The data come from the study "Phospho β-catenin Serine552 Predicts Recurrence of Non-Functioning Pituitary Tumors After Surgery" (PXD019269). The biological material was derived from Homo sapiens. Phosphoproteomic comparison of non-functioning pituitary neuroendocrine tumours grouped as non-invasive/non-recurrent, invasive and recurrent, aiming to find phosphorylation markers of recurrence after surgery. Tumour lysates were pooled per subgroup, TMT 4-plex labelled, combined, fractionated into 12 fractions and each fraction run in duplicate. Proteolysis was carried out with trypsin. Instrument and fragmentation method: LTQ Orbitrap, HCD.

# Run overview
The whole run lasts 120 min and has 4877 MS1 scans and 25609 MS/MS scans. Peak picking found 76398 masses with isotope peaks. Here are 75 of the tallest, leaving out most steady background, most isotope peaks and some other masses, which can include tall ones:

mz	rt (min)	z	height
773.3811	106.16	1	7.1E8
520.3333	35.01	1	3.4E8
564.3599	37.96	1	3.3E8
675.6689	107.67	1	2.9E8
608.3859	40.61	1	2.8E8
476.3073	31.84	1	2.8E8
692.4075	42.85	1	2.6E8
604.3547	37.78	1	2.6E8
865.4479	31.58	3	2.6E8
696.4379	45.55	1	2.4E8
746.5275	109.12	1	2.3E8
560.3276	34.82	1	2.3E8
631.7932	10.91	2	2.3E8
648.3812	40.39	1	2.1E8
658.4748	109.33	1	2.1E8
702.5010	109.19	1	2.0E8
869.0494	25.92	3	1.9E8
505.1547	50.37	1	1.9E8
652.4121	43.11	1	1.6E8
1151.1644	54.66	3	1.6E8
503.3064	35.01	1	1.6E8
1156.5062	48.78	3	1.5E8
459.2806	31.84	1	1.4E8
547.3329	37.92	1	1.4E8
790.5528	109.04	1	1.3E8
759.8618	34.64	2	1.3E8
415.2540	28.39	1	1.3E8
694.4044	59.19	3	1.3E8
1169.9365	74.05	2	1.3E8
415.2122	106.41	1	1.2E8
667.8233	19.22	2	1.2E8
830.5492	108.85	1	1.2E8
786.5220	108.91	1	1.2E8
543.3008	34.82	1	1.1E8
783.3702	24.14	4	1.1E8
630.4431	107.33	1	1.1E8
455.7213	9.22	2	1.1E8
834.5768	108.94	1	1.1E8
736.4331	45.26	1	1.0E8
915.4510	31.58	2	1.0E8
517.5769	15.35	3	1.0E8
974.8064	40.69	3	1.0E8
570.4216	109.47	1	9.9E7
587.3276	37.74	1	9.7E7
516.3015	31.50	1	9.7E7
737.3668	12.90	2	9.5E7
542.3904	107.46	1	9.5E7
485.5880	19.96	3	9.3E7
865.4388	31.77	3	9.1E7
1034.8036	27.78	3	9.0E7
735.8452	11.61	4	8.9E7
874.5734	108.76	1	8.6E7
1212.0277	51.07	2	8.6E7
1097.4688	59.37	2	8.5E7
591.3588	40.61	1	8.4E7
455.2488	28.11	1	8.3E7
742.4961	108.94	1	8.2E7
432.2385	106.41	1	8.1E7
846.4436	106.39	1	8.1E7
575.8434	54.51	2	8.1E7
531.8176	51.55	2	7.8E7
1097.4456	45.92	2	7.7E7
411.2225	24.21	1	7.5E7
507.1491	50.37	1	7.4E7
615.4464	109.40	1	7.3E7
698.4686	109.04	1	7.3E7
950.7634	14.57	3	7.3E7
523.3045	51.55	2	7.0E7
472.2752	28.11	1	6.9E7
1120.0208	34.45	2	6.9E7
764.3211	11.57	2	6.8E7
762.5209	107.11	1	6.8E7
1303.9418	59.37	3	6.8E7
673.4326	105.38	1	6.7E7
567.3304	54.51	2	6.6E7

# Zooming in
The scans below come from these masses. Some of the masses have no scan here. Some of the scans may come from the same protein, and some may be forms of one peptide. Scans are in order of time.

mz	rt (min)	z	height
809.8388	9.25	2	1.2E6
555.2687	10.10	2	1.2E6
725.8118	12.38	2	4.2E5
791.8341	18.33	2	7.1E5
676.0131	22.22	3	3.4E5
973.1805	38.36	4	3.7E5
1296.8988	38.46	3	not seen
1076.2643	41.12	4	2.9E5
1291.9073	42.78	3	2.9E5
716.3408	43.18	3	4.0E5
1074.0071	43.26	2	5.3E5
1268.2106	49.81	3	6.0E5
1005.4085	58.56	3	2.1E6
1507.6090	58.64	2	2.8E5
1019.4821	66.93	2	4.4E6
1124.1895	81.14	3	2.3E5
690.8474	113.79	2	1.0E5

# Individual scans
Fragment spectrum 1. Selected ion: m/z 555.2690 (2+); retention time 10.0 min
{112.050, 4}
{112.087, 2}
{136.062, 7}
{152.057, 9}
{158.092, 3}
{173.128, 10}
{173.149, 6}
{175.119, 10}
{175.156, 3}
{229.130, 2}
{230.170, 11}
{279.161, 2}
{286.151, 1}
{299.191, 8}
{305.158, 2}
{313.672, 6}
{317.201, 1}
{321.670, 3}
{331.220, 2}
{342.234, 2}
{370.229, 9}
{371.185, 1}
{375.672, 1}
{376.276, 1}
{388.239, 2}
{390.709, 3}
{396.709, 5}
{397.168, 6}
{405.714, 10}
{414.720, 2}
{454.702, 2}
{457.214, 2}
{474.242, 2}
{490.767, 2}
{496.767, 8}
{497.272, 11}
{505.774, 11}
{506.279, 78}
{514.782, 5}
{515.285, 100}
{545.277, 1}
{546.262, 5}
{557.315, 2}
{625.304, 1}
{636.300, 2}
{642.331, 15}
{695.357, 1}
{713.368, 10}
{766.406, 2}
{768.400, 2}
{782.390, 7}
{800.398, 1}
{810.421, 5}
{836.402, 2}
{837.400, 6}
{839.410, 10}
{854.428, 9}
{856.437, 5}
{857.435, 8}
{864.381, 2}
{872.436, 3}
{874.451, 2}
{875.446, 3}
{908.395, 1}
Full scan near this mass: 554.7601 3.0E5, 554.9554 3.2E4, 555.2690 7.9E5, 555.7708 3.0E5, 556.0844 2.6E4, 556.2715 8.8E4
Peaks accounted for: 175.119 y(1) +R | 474.242 y(6) | 545.277 y(7) +A | 642.331 y(8) +P | 321.670 y(8)++ | 713.368 y(9) +A | 397.168 b(1) +(+229.16)-S(+79.97) | 636.300 b(4) +APA | 864.381 b(8) | 158.092 y(1)-NH3 | 229.130 y(2)-NH3 | 286.151 y(3)-NH3 | 457.214 y(6)-NH3 | 625.304 y(8)-NH3 | 370.229 b(2)-H3PO4 | 766.406 b(8)-H3PO4 | 506.279 precursor-H3PO4++ | 546.262 precursor-H2O++ | 112.087 imm R-NH3 | 230.170 cleaved tag
Likeliest peptide: (+229.16)-S(+79.97)APAGGGGAR - almost certain
From: Protein phosphatase 1 regulatory subunit 3E (PPP1R3E, Q9H7J1)

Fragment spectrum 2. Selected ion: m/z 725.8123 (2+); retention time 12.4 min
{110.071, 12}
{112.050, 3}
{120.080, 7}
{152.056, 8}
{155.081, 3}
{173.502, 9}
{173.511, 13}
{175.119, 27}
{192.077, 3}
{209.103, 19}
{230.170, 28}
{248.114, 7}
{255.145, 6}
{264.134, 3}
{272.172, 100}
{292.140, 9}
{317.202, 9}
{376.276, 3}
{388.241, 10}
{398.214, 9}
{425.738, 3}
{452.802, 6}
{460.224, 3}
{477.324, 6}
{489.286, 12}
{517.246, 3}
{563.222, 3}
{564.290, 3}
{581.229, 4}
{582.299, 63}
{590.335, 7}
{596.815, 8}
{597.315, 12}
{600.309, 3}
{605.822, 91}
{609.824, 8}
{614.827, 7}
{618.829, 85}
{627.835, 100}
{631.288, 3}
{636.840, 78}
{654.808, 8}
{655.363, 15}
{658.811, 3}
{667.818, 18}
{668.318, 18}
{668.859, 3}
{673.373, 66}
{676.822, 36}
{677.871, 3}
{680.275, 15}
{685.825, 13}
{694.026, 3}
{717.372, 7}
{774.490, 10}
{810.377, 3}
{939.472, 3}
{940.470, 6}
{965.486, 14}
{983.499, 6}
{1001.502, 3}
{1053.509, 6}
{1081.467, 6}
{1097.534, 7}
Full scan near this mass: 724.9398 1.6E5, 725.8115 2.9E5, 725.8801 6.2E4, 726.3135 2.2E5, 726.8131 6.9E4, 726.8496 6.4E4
Peaks accounted for: 175.119 y(1) +R | 272.172 y(2) +P | 680.275 y(6) | 317.202 b(1) +(+229.16)-S | 388.241 b(2) +A | 489.286 b(3) +T | 590.335 b(4) +T | 255.145 y(2)-NH3 | 398.214 y(4)-H3PO4 | 582.299 y(6)-H3PO4 | 673.373 b(5)-H3PO4 | 1081.467 b(9)-H3PO4 | 676.822 precursor-H3PO4++ | 230.170 cleaved tag
Likeliest peptide: (+229.16)-SATTT(+79.97)PSGS(+79.97)PR - almost certain
From: AP2-associated protein kinase 1 (AAK1, Q2M2I8)

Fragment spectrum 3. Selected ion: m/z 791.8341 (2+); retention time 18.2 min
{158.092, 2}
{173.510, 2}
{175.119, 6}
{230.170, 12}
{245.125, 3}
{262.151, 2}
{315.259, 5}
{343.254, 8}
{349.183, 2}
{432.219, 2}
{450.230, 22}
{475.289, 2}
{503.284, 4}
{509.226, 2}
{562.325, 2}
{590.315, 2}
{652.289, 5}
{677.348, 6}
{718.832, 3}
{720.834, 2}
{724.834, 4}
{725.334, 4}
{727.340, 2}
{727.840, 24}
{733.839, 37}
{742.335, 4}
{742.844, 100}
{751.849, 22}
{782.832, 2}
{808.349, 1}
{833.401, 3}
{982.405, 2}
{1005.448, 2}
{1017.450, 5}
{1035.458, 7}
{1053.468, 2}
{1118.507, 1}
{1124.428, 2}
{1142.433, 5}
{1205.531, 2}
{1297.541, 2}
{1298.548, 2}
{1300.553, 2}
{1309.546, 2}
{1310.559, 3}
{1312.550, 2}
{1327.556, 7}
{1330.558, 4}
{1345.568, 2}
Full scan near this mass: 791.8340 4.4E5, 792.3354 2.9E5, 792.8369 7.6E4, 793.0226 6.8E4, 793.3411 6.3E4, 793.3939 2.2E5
Peaks accounted for: 175.119 y(1) +R | 262.151 y(2) +S | 349.183 y(3) +S | 450.230 y(4) +T | 652.289 y(6) +SD | 343.254 b(1) +(+229.16)-L | 503.284 b(2) +C(+57.02) | 590.315 b(3) +S | 677.348 b(4) +S | 158.092 y(1)-NH3 | 245.125 y(2)-NH3 | 432.219 y(4)-H2O | 808.349 y(8)-H3PO4 | 982.405 y(10)-H3PO4 | 1142.433 y(11)-H3PO4 | 833.401 b(6)-H3PO4 | 1035.458 b(8)-H3PO4 | 315.259 a(1) | 475.289 a(2) | 562.325 a(3) | 742.844 precursor-H3PO4++ | 782.832 precursor-H2O++ | 230.170 cleaved tag
Likeliest peptide: (+229.16)-LC(+57.02)SSSS(+79.97)SDTSSR - about even / (+229.16)-LC(+57.02)SSS(+79.97)SSDTSSR - about even
The fragments leave the site open.
From: Zinc finger C3HC-type protein 1 (ZC3HC1, Q86WB0)

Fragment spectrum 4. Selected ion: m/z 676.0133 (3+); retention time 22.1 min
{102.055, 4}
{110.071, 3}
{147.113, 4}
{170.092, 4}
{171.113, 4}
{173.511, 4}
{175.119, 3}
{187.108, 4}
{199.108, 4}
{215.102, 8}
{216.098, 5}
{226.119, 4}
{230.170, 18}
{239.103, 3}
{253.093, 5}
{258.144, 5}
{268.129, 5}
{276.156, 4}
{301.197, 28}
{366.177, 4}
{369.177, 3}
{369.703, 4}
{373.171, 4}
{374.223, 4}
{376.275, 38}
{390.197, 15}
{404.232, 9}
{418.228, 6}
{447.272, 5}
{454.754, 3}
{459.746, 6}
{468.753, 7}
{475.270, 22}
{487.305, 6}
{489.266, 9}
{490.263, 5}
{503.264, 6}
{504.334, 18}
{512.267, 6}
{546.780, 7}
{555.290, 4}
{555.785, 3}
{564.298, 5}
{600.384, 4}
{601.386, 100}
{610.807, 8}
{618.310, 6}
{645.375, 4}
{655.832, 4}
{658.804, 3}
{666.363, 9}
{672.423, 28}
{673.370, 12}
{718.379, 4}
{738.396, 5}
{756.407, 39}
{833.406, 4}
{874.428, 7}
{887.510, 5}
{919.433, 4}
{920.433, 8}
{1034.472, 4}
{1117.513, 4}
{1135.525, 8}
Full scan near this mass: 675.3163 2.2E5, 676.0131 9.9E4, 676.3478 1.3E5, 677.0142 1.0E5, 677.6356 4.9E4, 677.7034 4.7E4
Peaks accounted for: 376.275 y(1) +K(+229.16) | 504.334 y(2) +Q | 601.386 y(3) +P | 301.197 y(3)++ | 672.423 y(4) +A | 887.510 y(6) +SQ | 374.223 b(2) +(+229.16)-GS | 475.270 b(3) +T | 673.370 b(5) +PT | 487.305 y(2)-NH3 | 756.407 b(6)-H3PO4 | 1034.472 b(8)-H2O | 447.272 a(3) | 645.375 a(5) | 171.113 int. TP-CO | 199.108 int. TP | 216.098 int. SQ | 226.119 int. PQ | 373.171 int. PTSS | 230.170 cleaved tag
Likeliest peptide: (+229.16)-GSTPTT(+79.97)PTSSQAPQK(+229.16) - highly likely
From: Nuclear pore complex protein Nup214 (NUP214, P35658)

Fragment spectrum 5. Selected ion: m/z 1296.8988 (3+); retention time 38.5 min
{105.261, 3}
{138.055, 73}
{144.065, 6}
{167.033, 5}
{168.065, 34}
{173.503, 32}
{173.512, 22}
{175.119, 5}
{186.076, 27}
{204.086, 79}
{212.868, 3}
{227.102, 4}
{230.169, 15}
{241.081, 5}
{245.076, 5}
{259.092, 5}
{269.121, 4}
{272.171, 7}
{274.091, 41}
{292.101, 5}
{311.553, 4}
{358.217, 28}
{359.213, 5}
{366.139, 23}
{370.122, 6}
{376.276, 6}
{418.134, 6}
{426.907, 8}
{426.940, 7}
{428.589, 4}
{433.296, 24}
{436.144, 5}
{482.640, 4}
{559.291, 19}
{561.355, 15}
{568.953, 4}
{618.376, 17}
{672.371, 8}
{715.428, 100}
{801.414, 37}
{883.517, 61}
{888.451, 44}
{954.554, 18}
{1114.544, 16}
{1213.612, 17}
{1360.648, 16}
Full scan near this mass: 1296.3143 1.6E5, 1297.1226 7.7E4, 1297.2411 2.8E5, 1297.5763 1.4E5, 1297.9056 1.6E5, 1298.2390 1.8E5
Peaks accounted for: 376.276 y(1) +K(+229.16) | 433.296 y(2) +G | 561.355 y(4) +GA | 618.376 y(5) +G | 715.428 y(6) +P | 358.217 y(6)++ | 883.517 y(8) +PA | 954.554 y(9) +A | 359.213 b(1) +(+229.16)-E | 559.291 b(3) +AE | 672.371 b(4) +L | 801.414 b(5) +E | 888.451 b(6) +S | 1114.544 b(8) +PE | 1213.612 b(9) +V | 1360.648 b(10) +M(+15.99) | 227.102 int. PE | 241.081 int. EE-H2O | 245.076 int. ED | 259.092 int. EE | 230.169 cleaved tag
Likeliest peptide: (+229.16)-EAELESPEVM(+15.99)PEEEDEDDEDGGEEAPAPGGAGK(+229.16) - highly likely
From: SURP and G-patch domain-containing protein 2 (SUGP2, Q8IX01)

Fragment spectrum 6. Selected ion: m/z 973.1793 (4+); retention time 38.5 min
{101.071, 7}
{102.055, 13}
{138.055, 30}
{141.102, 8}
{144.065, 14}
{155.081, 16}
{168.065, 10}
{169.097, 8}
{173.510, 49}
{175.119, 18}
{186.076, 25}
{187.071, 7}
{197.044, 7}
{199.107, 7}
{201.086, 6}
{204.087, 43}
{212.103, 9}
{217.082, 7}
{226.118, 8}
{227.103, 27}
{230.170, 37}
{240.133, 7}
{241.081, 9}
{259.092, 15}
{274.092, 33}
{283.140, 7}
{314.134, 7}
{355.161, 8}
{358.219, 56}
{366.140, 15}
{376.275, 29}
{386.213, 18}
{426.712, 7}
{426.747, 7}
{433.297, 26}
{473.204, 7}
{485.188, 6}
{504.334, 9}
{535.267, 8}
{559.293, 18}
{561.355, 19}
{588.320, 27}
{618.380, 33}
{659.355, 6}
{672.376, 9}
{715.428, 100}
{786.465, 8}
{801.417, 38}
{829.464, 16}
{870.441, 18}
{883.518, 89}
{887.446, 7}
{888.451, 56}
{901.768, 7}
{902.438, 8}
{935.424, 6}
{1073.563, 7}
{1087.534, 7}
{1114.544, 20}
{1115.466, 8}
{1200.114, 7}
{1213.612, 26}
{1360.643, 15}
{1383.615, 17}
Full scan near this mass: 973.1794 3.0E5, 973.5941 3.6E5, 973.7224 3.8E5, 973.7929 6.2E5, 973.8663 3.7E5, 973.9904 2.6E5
Peaks accounted for: 376.275 y(1) +K(+229.16) | 433.297 y(2) +G | 504.334 y(3) +A | 561.355 y(4) +G | 618.380 y(5) +G | 715.428 y(6) +P | 358.219 y(6)++ | 786.465 y(7) +A | 883.518 y(8) +P | 559.293 b(3) +(+229.16)-EAE | 672.376 b(4) +L | 801.417 b(5) +E | 888.451 b(6) +S | 1114.544 b(8) +PE | 1213.612 b(9) +V | 1360.643 b(10) +M(+15.99) | 870.441 b(6)-H2O | 141.102 int. AP-CO | 155.081 int. PG | 169.097 int. AP | 187.071 int. GE | 199.107 int. PE-CO | 201.086 int. AE | 212.103 int. PGG | 217.082 int. ES | 226.118 int. APG | 227.103 int. PE | 240.133 int. APA | 241.081 int. EE-H2O | 259.092 int. EE | 283.140 int. APGG | 314.134 int. ESP | 473.204 int. PEVM(+15.99) | 485.188 int. PEEE | 102.055 imm E | 230.170 cleaved tag
Likeliest peptide: (+229.16)-EAELESPEVM(+15.99)PEEEDEDDEDGGEEAPAPGGAGK(+229.16) isolated at M+1 - highly likely
From: SURP and G-patch domain-containing protein 2 (SUGP2, Q8IX01)

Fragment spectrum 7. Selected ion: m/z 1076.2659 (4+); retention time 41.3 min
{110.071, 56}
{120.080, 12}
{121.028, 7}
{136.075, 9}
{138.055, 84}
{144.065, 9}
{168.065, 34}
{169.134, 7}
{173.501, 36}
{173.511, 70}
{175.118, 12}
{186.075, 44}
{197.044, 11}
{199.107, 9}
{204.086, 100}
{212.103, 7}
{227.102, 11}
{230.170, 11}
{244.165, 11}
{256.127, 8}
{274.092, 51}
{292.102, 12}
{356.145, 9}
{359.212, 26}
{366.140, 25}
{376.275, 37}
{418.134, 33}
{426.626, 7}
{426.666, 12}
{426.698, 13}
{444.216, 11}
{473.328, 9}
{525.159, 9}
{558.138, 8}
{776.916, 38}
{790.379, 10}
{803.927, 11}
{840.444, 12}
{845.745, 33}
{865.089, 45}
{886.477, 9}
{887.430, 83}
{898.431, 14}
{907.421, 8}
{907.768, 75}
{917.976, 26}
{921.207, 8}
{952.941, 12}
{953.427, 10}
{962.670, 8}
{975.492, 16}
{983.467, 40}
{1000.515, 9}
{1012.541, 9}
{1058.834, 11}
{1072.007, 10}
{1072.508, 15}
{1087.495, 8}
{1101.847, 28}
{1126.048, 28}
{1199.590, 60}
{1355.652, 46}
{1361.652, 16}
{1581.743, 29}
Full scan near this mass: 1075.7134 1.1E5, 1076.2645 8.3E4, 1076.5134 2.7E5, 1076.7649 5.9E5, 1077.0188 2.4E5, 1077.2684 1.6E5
Peaks accounted for: 175.118 y(1) +R | 790.379 y(8) | 887.430 y(9) +P | 444.216 y(9)++ | 1000.515 y(10) +L | 1355.652 y(13) +PEE | 1581.743 y(15) +PE | 952.941 y(18)++ +HGE | 359.212 b(1) +(+229.16)-E | 840.444 b(6) | 803.927 b(13)++ | 917.976 b(15)++ +LD | 975.492 b(16)++ +D | 1126.048 b(19)++ +SDV | 1199.590 b(20)++ +F | 845.745 b(21)+++ +H | 907.768 b(23)+++ +GE | 1072.007 precursor-NH3++++ | 212.103 int. PGG | 256.127 int. GPT | 356.145 int. EPE | 110.071 imm H | 120.080 imm F | 230.170 cleaved tag
Likeliest peptide: (+229.16)-EPAQQGPTPSRVELDDSDVFHGEPEPEELPGGTGSQQR - highly likely
From: Rho guanine nucleotide exchange factor 11 (ARHGEF11, O15085)

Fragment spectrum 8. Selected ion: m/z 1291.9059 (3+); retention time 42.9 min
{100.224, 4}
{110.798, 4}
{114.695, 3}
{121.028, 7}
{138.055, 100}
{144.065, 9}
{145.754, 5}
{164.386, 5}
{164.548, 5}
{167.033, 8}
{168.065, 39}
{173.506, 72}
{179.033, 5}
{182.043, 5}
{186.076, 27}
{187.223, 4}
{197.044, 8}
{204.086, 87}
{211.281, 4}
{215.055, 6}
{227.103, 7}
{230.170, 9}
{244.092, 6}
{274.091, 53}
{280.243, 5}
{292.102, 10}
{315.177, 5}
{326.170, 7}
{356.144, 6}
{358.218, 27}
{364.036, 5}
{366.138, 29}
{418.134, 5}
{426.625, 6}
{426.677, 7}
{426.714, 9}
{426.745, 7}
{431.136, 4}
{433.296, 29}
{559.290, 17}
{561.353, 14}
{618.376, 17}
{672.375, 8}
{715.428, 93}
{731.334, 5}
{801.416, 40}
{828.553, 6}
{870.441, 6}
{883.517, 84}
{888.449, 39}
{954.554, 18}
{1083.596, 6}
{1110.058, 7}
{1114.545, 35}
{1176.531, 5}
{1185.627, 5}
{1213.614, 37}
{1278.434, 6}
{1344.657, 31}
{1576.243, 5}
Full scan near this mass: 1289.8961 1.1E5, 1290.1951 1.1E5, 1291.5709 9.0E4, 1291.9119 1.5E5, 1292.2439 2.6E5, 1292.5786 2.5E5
Peaks accounted for: 433.296 y(2) +GK(+229.16) | 561.353 y(4) +GA | 618.376 y(5) +G | 715.428 y(6) +P | 358.218 y(6)++ | 883.517 y(8) +PA | 954.554 y(9) +A | 1083.596 y(10) +E | 559.290 b(3) +(+229.16)-EAE | 672.375 b(4) +L | 801.416 b(5) +E | 888.449 b(6) +S | 1114.545 b(8) +PE | 1213.614 b(9) +V | 1344.657 b(10) +M | 870.441 b(6)-H2O | 227.103 int. PE | 244.092 int. GGE | 326.170 int. PEV | 356.144 int. PEE | 230.170 cleaved tag
Likeliest peptide: (+229.16)-EAELESPEVMPEEEDEDDEDGGEEAPAPGGAGK(+229.16) isolated at M+1 - highly likely
From: SURP and G-patch domain-containing protein 2 (SUGP2, Q8IX01)

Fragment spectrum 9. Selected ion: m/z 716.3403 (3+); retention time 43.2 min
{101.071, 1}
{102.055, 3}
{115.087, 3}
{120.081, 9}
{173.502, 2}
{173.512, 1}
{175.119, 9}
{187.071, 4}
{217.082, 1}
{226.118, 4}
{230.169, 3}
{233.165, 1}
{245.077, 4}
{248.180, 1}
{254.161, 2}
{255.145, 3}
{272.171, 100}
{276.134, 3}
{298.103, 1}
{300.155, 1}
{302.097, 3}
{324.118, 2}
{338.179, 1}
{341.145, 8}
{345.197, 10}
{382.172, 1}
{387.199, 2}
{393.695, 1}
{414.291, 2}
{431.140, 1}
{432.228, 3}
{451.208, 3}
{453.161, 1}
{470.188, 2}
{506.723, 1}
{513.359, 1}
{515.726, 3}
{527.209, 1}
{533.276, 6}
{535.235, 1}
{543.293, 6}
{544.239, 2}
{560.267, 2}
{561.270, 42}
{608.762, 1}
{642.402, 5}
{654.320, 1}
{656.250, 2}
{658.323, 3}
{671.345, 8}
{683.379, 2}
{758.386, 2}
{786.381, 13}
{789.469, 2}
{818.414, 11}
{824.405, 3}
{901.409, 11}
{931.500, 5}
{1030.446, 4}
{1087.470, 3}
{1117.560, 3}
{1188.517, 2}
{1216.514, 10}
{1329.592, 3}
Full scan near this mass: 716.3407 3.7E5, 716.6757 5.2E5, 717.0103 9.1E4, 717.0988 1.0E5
Peaks accounted for: 175.119 y(1) +R | 272.171 y(2) +P | 387.199 y(3) +D | 543.293 y(5) +GV | 671.345 y(6) +Q | 818.414 y(7) +F | 931.500 y(8) +L | 1117.560 y(10) +GE | 345.197 b(1) +(+229.16)-N(+0.98) | 432.228 b(2) +S | 561.270 b(3) +E | 658.323 b(4) +P | 786.381 b(5) +Q | 901.409 b(6) +D | 1030.446 b(7) +E | 1087.470 b(8) +G | 1216.514 b(9) +E | 1329.592 b(10) +L | 254.161 y(2)-H2O | 255.145 y(2)-NH3 | 654.320 y(6)-NH3 | 544.239 b(3)-NH3 | 533.276 a(3) | 758.386 a(5) | 1188.517 a(9) | 187.071 int. EG | 217.082 int. SE | 226.118 int. PQ | 245.077 int. DE | 276.134 int. FQ | 300.155 int. GEL | 302.097 int. DEG | 341.145 int. PQD | 431.140 int. DEGE | 470.188 int. EPQD | 527.209 int. PQDEG | 656.250 int. PQDEGE | 101.071 imm Q | 102.055 imm E | 120.081 imm F | 230.169 cleaved tag
Likeliest peptide: (+229.16)-N(+0.98)SEPQDEGELFQGVDPR - almost certain
From: Neurosecretory protein VGF (VGF, O15240)

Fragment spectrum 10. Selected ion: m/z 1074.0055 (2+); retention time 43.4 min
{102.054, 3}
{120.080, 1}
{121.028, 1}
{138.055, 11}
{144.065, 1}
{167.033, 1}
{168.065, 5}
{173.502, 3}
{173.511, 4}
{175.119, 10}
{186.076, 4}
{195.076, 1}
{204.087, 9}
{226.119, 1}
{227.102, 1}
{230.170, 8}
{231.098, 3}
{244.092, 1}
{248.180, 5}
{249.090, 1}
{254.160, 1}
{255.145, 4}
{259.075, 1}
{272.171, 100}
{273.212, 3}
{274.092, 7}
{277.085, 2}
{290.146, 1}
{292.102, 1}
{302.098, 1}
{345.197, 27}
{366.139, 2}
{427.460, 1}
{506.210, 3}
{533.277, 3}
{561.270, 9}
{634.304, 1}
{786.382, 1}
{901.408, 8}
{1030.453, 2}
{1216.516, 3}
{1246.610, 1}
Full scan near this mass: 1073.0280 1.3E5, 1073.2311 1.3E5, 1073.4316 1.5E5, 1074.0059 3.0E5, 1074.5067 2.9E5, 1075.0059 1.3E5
The same neutral mass as scan 9, at another charge and at about the same time. The peaks in common include scan 9's b(1), b(3), b(5), b(6), b(7), b(9), y(1) and y(2).
Peaks accounted for: 175.119 y(1) +R | 272.171 y(2) +P | 1246.610 y(11) | 345.197 b(1) +(+229.16)-N(+0.98) | 561.270 b(3) +SE | 786.382 b(5) +PQ | 901.408 b(6) +D | 1030.453 b(7) +E | 1216.516 b(9) +GE | 254.160 y(2)-H2O | 255.145 y(2)-NH3 | 533.277 a(3) | 226.119 int. PQ | 227.102 int. EP | 244.092 int. QD | 302.098 int. DEG | 102.054 imm E | 120.080 imm F | 230.170 cleaved tag
Likeliest peptide: (+229.16)-N(+0.98)SEPQDEGELFQGVDPR - almost certain
From: Neurosecretory protein VGF (VGF, O15240)

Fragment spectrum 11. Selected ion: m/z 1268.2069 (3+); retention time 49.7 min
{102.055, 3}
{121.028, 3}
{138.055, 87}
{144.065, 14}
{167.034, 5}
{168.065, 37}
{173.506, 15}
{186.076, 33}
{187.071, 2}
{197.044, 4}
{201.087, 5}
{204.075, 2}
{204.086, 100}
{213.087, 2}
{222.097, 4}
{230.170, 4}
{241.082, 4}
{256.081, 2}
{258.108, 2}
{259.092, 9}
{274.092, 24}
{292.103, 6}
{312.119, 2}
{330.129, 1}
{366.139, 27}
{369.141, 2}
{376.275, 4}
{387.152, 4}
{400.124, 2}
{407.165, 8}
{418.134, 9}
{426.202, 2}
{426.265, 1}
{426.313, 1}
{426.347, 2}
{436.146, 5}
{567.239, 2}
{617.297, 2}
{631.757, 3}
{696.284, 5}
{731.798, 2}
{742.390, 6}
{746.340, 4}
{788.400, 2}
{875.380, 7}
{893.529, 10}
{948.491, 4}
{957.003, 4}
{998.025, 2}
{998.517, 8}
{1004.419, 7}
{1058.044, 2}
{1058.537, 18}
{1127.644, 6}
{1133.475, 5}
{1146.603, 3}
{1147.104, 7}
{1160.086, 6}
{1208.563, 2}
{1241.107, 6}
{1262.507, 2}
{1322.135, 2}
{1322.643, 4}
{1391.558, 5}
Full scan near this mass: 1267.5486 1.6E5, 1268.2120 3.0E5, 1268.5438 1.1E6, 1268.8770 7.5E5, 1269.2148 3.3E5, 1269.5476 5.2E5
Peaks accounted for: no assignments
Likeliest peptide: unidentified

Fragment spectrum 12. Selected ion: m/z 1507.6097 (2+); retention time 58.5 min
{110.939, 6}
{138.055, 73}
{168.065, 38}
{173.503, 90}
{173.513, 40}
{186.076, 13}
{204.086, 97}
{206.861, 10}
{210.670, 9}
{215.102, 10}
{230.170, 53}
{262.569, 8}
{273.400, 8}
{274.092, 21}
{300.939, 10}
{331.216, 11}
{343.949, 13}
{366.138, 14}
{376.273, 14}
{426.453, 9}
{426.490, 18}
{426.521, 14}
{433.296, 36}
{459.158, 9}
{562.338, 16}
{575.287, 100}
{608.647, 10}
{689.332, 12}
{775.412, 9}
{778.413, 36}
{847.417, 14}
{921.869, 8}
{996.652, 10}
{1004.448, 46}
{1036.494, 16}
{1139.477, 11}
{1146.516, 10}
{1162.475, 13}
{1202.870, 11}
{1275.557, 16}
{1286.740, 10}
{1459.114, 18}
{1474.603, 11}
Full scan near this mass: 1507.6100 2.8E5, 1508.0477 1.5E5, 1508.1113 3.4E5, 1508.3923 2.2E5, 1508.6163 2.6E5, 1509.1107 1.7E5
Peaks accounted for: 376.273 y(1) +K(+229.16) | 433.296 y(2) +G | 562.338 y(3) +E | 778.413 y(5) +SE | 1036.494 y(7) +EE | 331.216 b(1) +(+229.16)-T | 575.287 b(3) +ED | 689.332 b(5) +GG | 1004.448 b(7) +WE | 230.170 cleaved tag
Likeliest peptide: (+229.16)-TEDGGWEWS(+79.97)DDEFDEESEEGK(+229.16) - highly likely
From: Serine/threonine-protein kinase OSR1 (OXSR1, O95747)

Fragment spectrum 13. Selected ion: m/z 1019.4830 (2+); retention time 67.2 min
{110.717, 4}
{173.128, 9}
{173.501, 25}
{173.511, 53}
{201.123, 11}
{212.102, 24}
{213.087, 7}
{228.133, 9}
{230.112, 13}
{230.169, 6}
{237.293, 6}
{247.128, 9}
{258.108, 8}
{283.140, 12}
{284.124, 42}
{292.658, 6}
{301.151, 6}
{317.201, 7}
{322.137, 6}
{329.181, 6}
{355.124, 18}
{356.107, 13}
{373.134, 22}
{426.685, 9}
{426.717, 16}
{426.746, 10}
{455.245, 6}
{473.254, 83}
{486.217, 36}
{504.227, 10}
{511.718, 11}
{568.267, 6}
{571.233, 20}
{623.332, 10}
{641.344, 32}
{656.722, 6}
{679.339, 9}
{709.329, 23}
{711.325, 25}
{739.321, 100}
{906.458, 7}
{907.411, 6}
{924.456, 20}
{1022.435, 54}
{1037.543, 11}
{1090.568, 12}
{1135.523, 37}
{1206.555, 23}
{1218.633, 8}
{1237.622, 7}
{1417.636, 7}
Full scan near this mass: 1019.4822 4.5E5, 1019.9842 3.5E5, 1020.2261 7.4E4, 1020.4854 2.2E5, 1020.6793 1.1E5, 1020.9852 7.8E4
Peaks accounted for: 247.128 y(2) +DL | 504.227 y(4) +QE | 317.201 b(1) +(+229.16)-S | 571.233 b(3) +SS(+79.97) | 739.321 b(5) +PA | 907.411 b(7) +PA | 1022.435 b(8) +D | 1135.523 b(9) +I | 1206.555 b(10) +A | 486.217 y(4)-H2O | 473.254 b(3)-H3PO4 | 641.344 b(5)-H3PO4 | 924.456 b(8)-H3PO4 | 1037.543 b(9)-H3PO4 | 1417.636 b(12)-H2O | 711.325 a(5) | 173.128 int. TV-CO | 201.123 int. TV | 212.102 int. QT-H2O | 228.133 int. VQ | 230.112 int. QT | 258.108 int. QE | 283.140 int. AQT-H2O | 284.124 int. PAD | 301.151 int. AQT | 329.181 int. QTV | 355.124 int. QED-H2O | 373.134 int. QED | 230.169 cleaved tag
Likeliest peptide: (+229.16)-SSS(+79.97)PAPADIAQTVQEDL - more likely than not / (+229.16)-SS(+79.97)SPAPADIAQTVQEDL - less likely
The fragments leave the site open.
From: Ras GTPase-activating protein-binding protein 1 (G3BP1, Q13283)

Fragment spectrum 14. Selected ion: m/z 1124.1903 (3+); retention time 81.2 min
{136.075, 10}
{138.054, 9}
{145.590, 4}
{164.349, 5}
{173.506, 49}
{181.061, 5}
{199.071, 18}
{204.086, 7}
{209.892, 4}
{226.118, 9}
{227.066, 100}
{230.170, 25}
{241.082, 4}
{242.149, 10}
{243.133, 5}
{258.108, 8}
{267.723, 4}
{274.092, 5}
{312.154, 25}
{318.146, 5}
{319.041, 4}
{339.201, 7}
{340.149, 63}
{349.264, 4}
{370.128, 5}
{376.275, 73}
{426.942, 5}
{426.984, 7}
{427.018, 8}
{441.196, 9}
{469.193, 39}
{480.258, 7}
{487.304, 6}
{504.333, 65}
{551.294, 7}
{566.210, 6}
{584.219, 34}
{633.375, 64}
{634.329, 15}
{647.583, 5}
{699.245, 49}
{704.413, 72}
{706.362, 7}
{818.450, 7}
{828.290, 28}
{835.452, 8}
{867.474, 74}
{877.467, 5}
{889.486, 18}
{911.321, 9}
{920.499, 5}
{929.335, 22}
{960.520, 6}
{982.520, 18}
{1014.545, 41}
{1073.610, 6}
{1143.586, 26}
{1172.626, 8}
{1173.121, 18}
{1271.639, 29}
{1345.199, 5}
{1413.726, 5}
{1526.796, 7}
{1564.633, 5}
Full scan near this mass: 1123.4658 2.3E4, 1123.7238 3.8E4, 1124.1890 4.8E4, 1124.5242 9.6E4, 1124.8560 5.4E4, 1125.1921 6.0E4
Peaks accounted for: 376.275 y(1) +K(+229.16) | 504.333 y(2) +Q | 633.375 y(3) +E | 704.413 y(4) +A | 867.474 y(5) +Y | 1014.545 y(6) +F | 1143.586 y(7) +E | 1271.639 y(8) +Q | 1526.796 y(11) +AAL | 1172.626 y(19)++ | 487.304 y(2)-NH3 | 227.066 b(2)-H3PO4 | 340.149 b(3)-H3PO4 | 469.193 b(4)-H3PO4 | 584.219 b(5)-H3PO4 | 699.245 b(6)-H3PO4 | 828.290 b(7)-H3PO4 | 929.335 b(8)-H3PO4 | 226.118 int. PQ | 242.149 int. QL | 243.133 int. LE | 258.108 int. QE | 339.201 int. PQL | 634.329 int. PQLSAH | 136.075 imm Y | 230.170 cleaved tag | 1173.121 y(19)++ M+1
Likeliest peptide: (+42.01)-S(+79.97)DLEDDETPQLSAHALAALQEFYAEQK(+229.16) - almost certain
From: EEF1A lysine methyltransferase 1 (EEF1AKMT1, Q8WVE0)

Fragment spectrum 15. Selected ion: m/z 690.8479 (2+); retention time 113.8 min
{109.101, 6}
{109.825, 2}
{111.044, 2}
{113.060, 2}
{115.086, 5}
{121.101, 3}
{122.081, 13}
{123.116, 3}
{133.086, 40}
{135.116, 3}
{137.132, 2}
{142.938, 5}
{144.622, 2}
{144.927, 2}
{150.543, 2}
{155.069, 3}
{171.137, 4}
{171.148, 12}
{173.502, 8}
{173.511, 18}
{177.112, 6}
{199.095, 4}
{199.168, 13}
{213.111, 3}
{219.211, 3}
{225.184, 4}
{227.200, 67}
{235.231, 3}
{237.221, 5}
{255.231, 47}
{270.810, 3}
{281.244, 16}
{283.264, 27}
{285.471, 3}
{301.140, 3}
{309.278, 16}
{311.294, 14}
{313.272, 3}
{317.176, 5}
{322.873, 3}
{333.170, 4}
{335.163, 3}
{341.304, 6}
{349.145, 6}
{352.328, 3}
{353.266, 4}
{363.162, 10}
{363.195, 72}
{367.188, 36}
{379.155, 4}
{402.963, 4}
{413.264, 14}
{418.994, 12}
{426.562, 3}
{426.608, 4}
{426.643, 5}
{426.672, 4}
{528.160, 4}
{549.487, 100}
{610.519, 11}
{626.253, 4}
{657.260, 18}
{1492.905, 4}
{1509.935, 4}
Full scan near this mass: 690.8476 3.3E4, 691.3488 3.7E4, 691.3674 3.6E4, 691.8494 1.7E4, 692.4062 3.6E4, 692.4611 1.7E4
Peaks accounted for: no assignments
Likeliest peptide: no confident match

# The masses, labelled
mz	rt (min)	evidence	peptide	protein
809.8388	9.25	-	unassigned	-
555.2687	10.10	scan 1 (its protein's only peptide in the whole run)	(+229.16)-S(+79.97)APAGGGGAR	PPP1R3E (rests on one peptide)
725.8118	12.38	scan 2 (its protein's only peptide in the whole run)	(+229.16)-SATTT(+79.97)PSGS(+79.97)PR	AAK1 (rests on one peptide)
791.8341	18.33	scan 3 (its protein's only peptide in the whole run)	(+229.16)-LC(+57.02)SSSS(+79.97)SDTSSR (site uncertain)	ZC3HC1 (rests on one peptide)
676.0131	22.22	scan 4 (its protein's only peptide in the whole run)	(+229.16)-GSTPTT(+79.97)PTSSQAPQK(+229.16)	NUP214 (rests on one peptide)
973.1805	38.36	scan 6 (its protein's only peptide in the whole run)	(+229.16)-EAELESPEVM(+15.99)PEEEDEDDEDGGEEAPAPGGAGK(+229.16) isolated at M+1	SUGP2 (rests on one peptide)
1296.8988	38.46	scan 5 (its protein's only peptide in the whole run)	(+229.16)-EAELESPEVM(+15.99)PEEEDEDDEDGGEEAPAPGGAGK(+229.16)	SUGP2 (rests on one peptide)
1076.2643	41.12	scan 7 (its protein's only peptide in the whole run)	(+229.16)-EPAQQGPTPSRVELDDSDVFHGEPEPEELPGGTGSQQR	ARHGEF11 (rests on one peptide)
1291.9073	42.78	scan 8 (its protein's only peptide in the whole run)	(+229.16)-EAELESPEVMPEEEDEDDEDGGEEAPAPGGAGK(+229.16) isolated at M+1	SUGP2 (rests on one peptide)
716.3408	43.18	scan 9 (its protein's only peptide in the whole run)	(+229.16)-N(+0.98)SEPQDEGELFQGVDPR	VGF (rests on one peptide)
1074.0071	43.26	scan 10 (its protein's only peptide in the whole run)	(+229.16)-N(+0.98)SEPQDEGELFQGVDPR	VGF (rests on one peptide)
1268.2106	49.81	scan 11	unassigned	-
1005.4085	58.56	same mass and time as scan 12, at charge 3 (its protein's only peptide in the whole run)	(+229.16)-TEDGGWEWS(+79.97)DDEFDEESEEGK(+229.16)	OXSR1 (rests on one peptide)
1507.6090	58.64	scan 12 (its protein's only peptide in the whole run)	(+229.16)-TEDGGWEWS(+79.97)DDEFDEESEEGK(+229.16)	OXSR1 (rests on one peptide)
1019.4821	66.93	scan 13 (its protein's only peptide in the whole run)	(+229.16)-SSS(+79.97)PAPADIAQTVQEDL (site uncertain)	G3BP1 (rests on one peptide)
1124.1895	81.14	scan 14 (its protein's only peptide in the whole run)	(+42.01)-S(+79.97)DLEDDETPQLSAHALAALQEFYAEQK(+229.16)	EEF1AKMT1 (rests on one peptide)
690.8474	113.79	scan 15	unassigned	-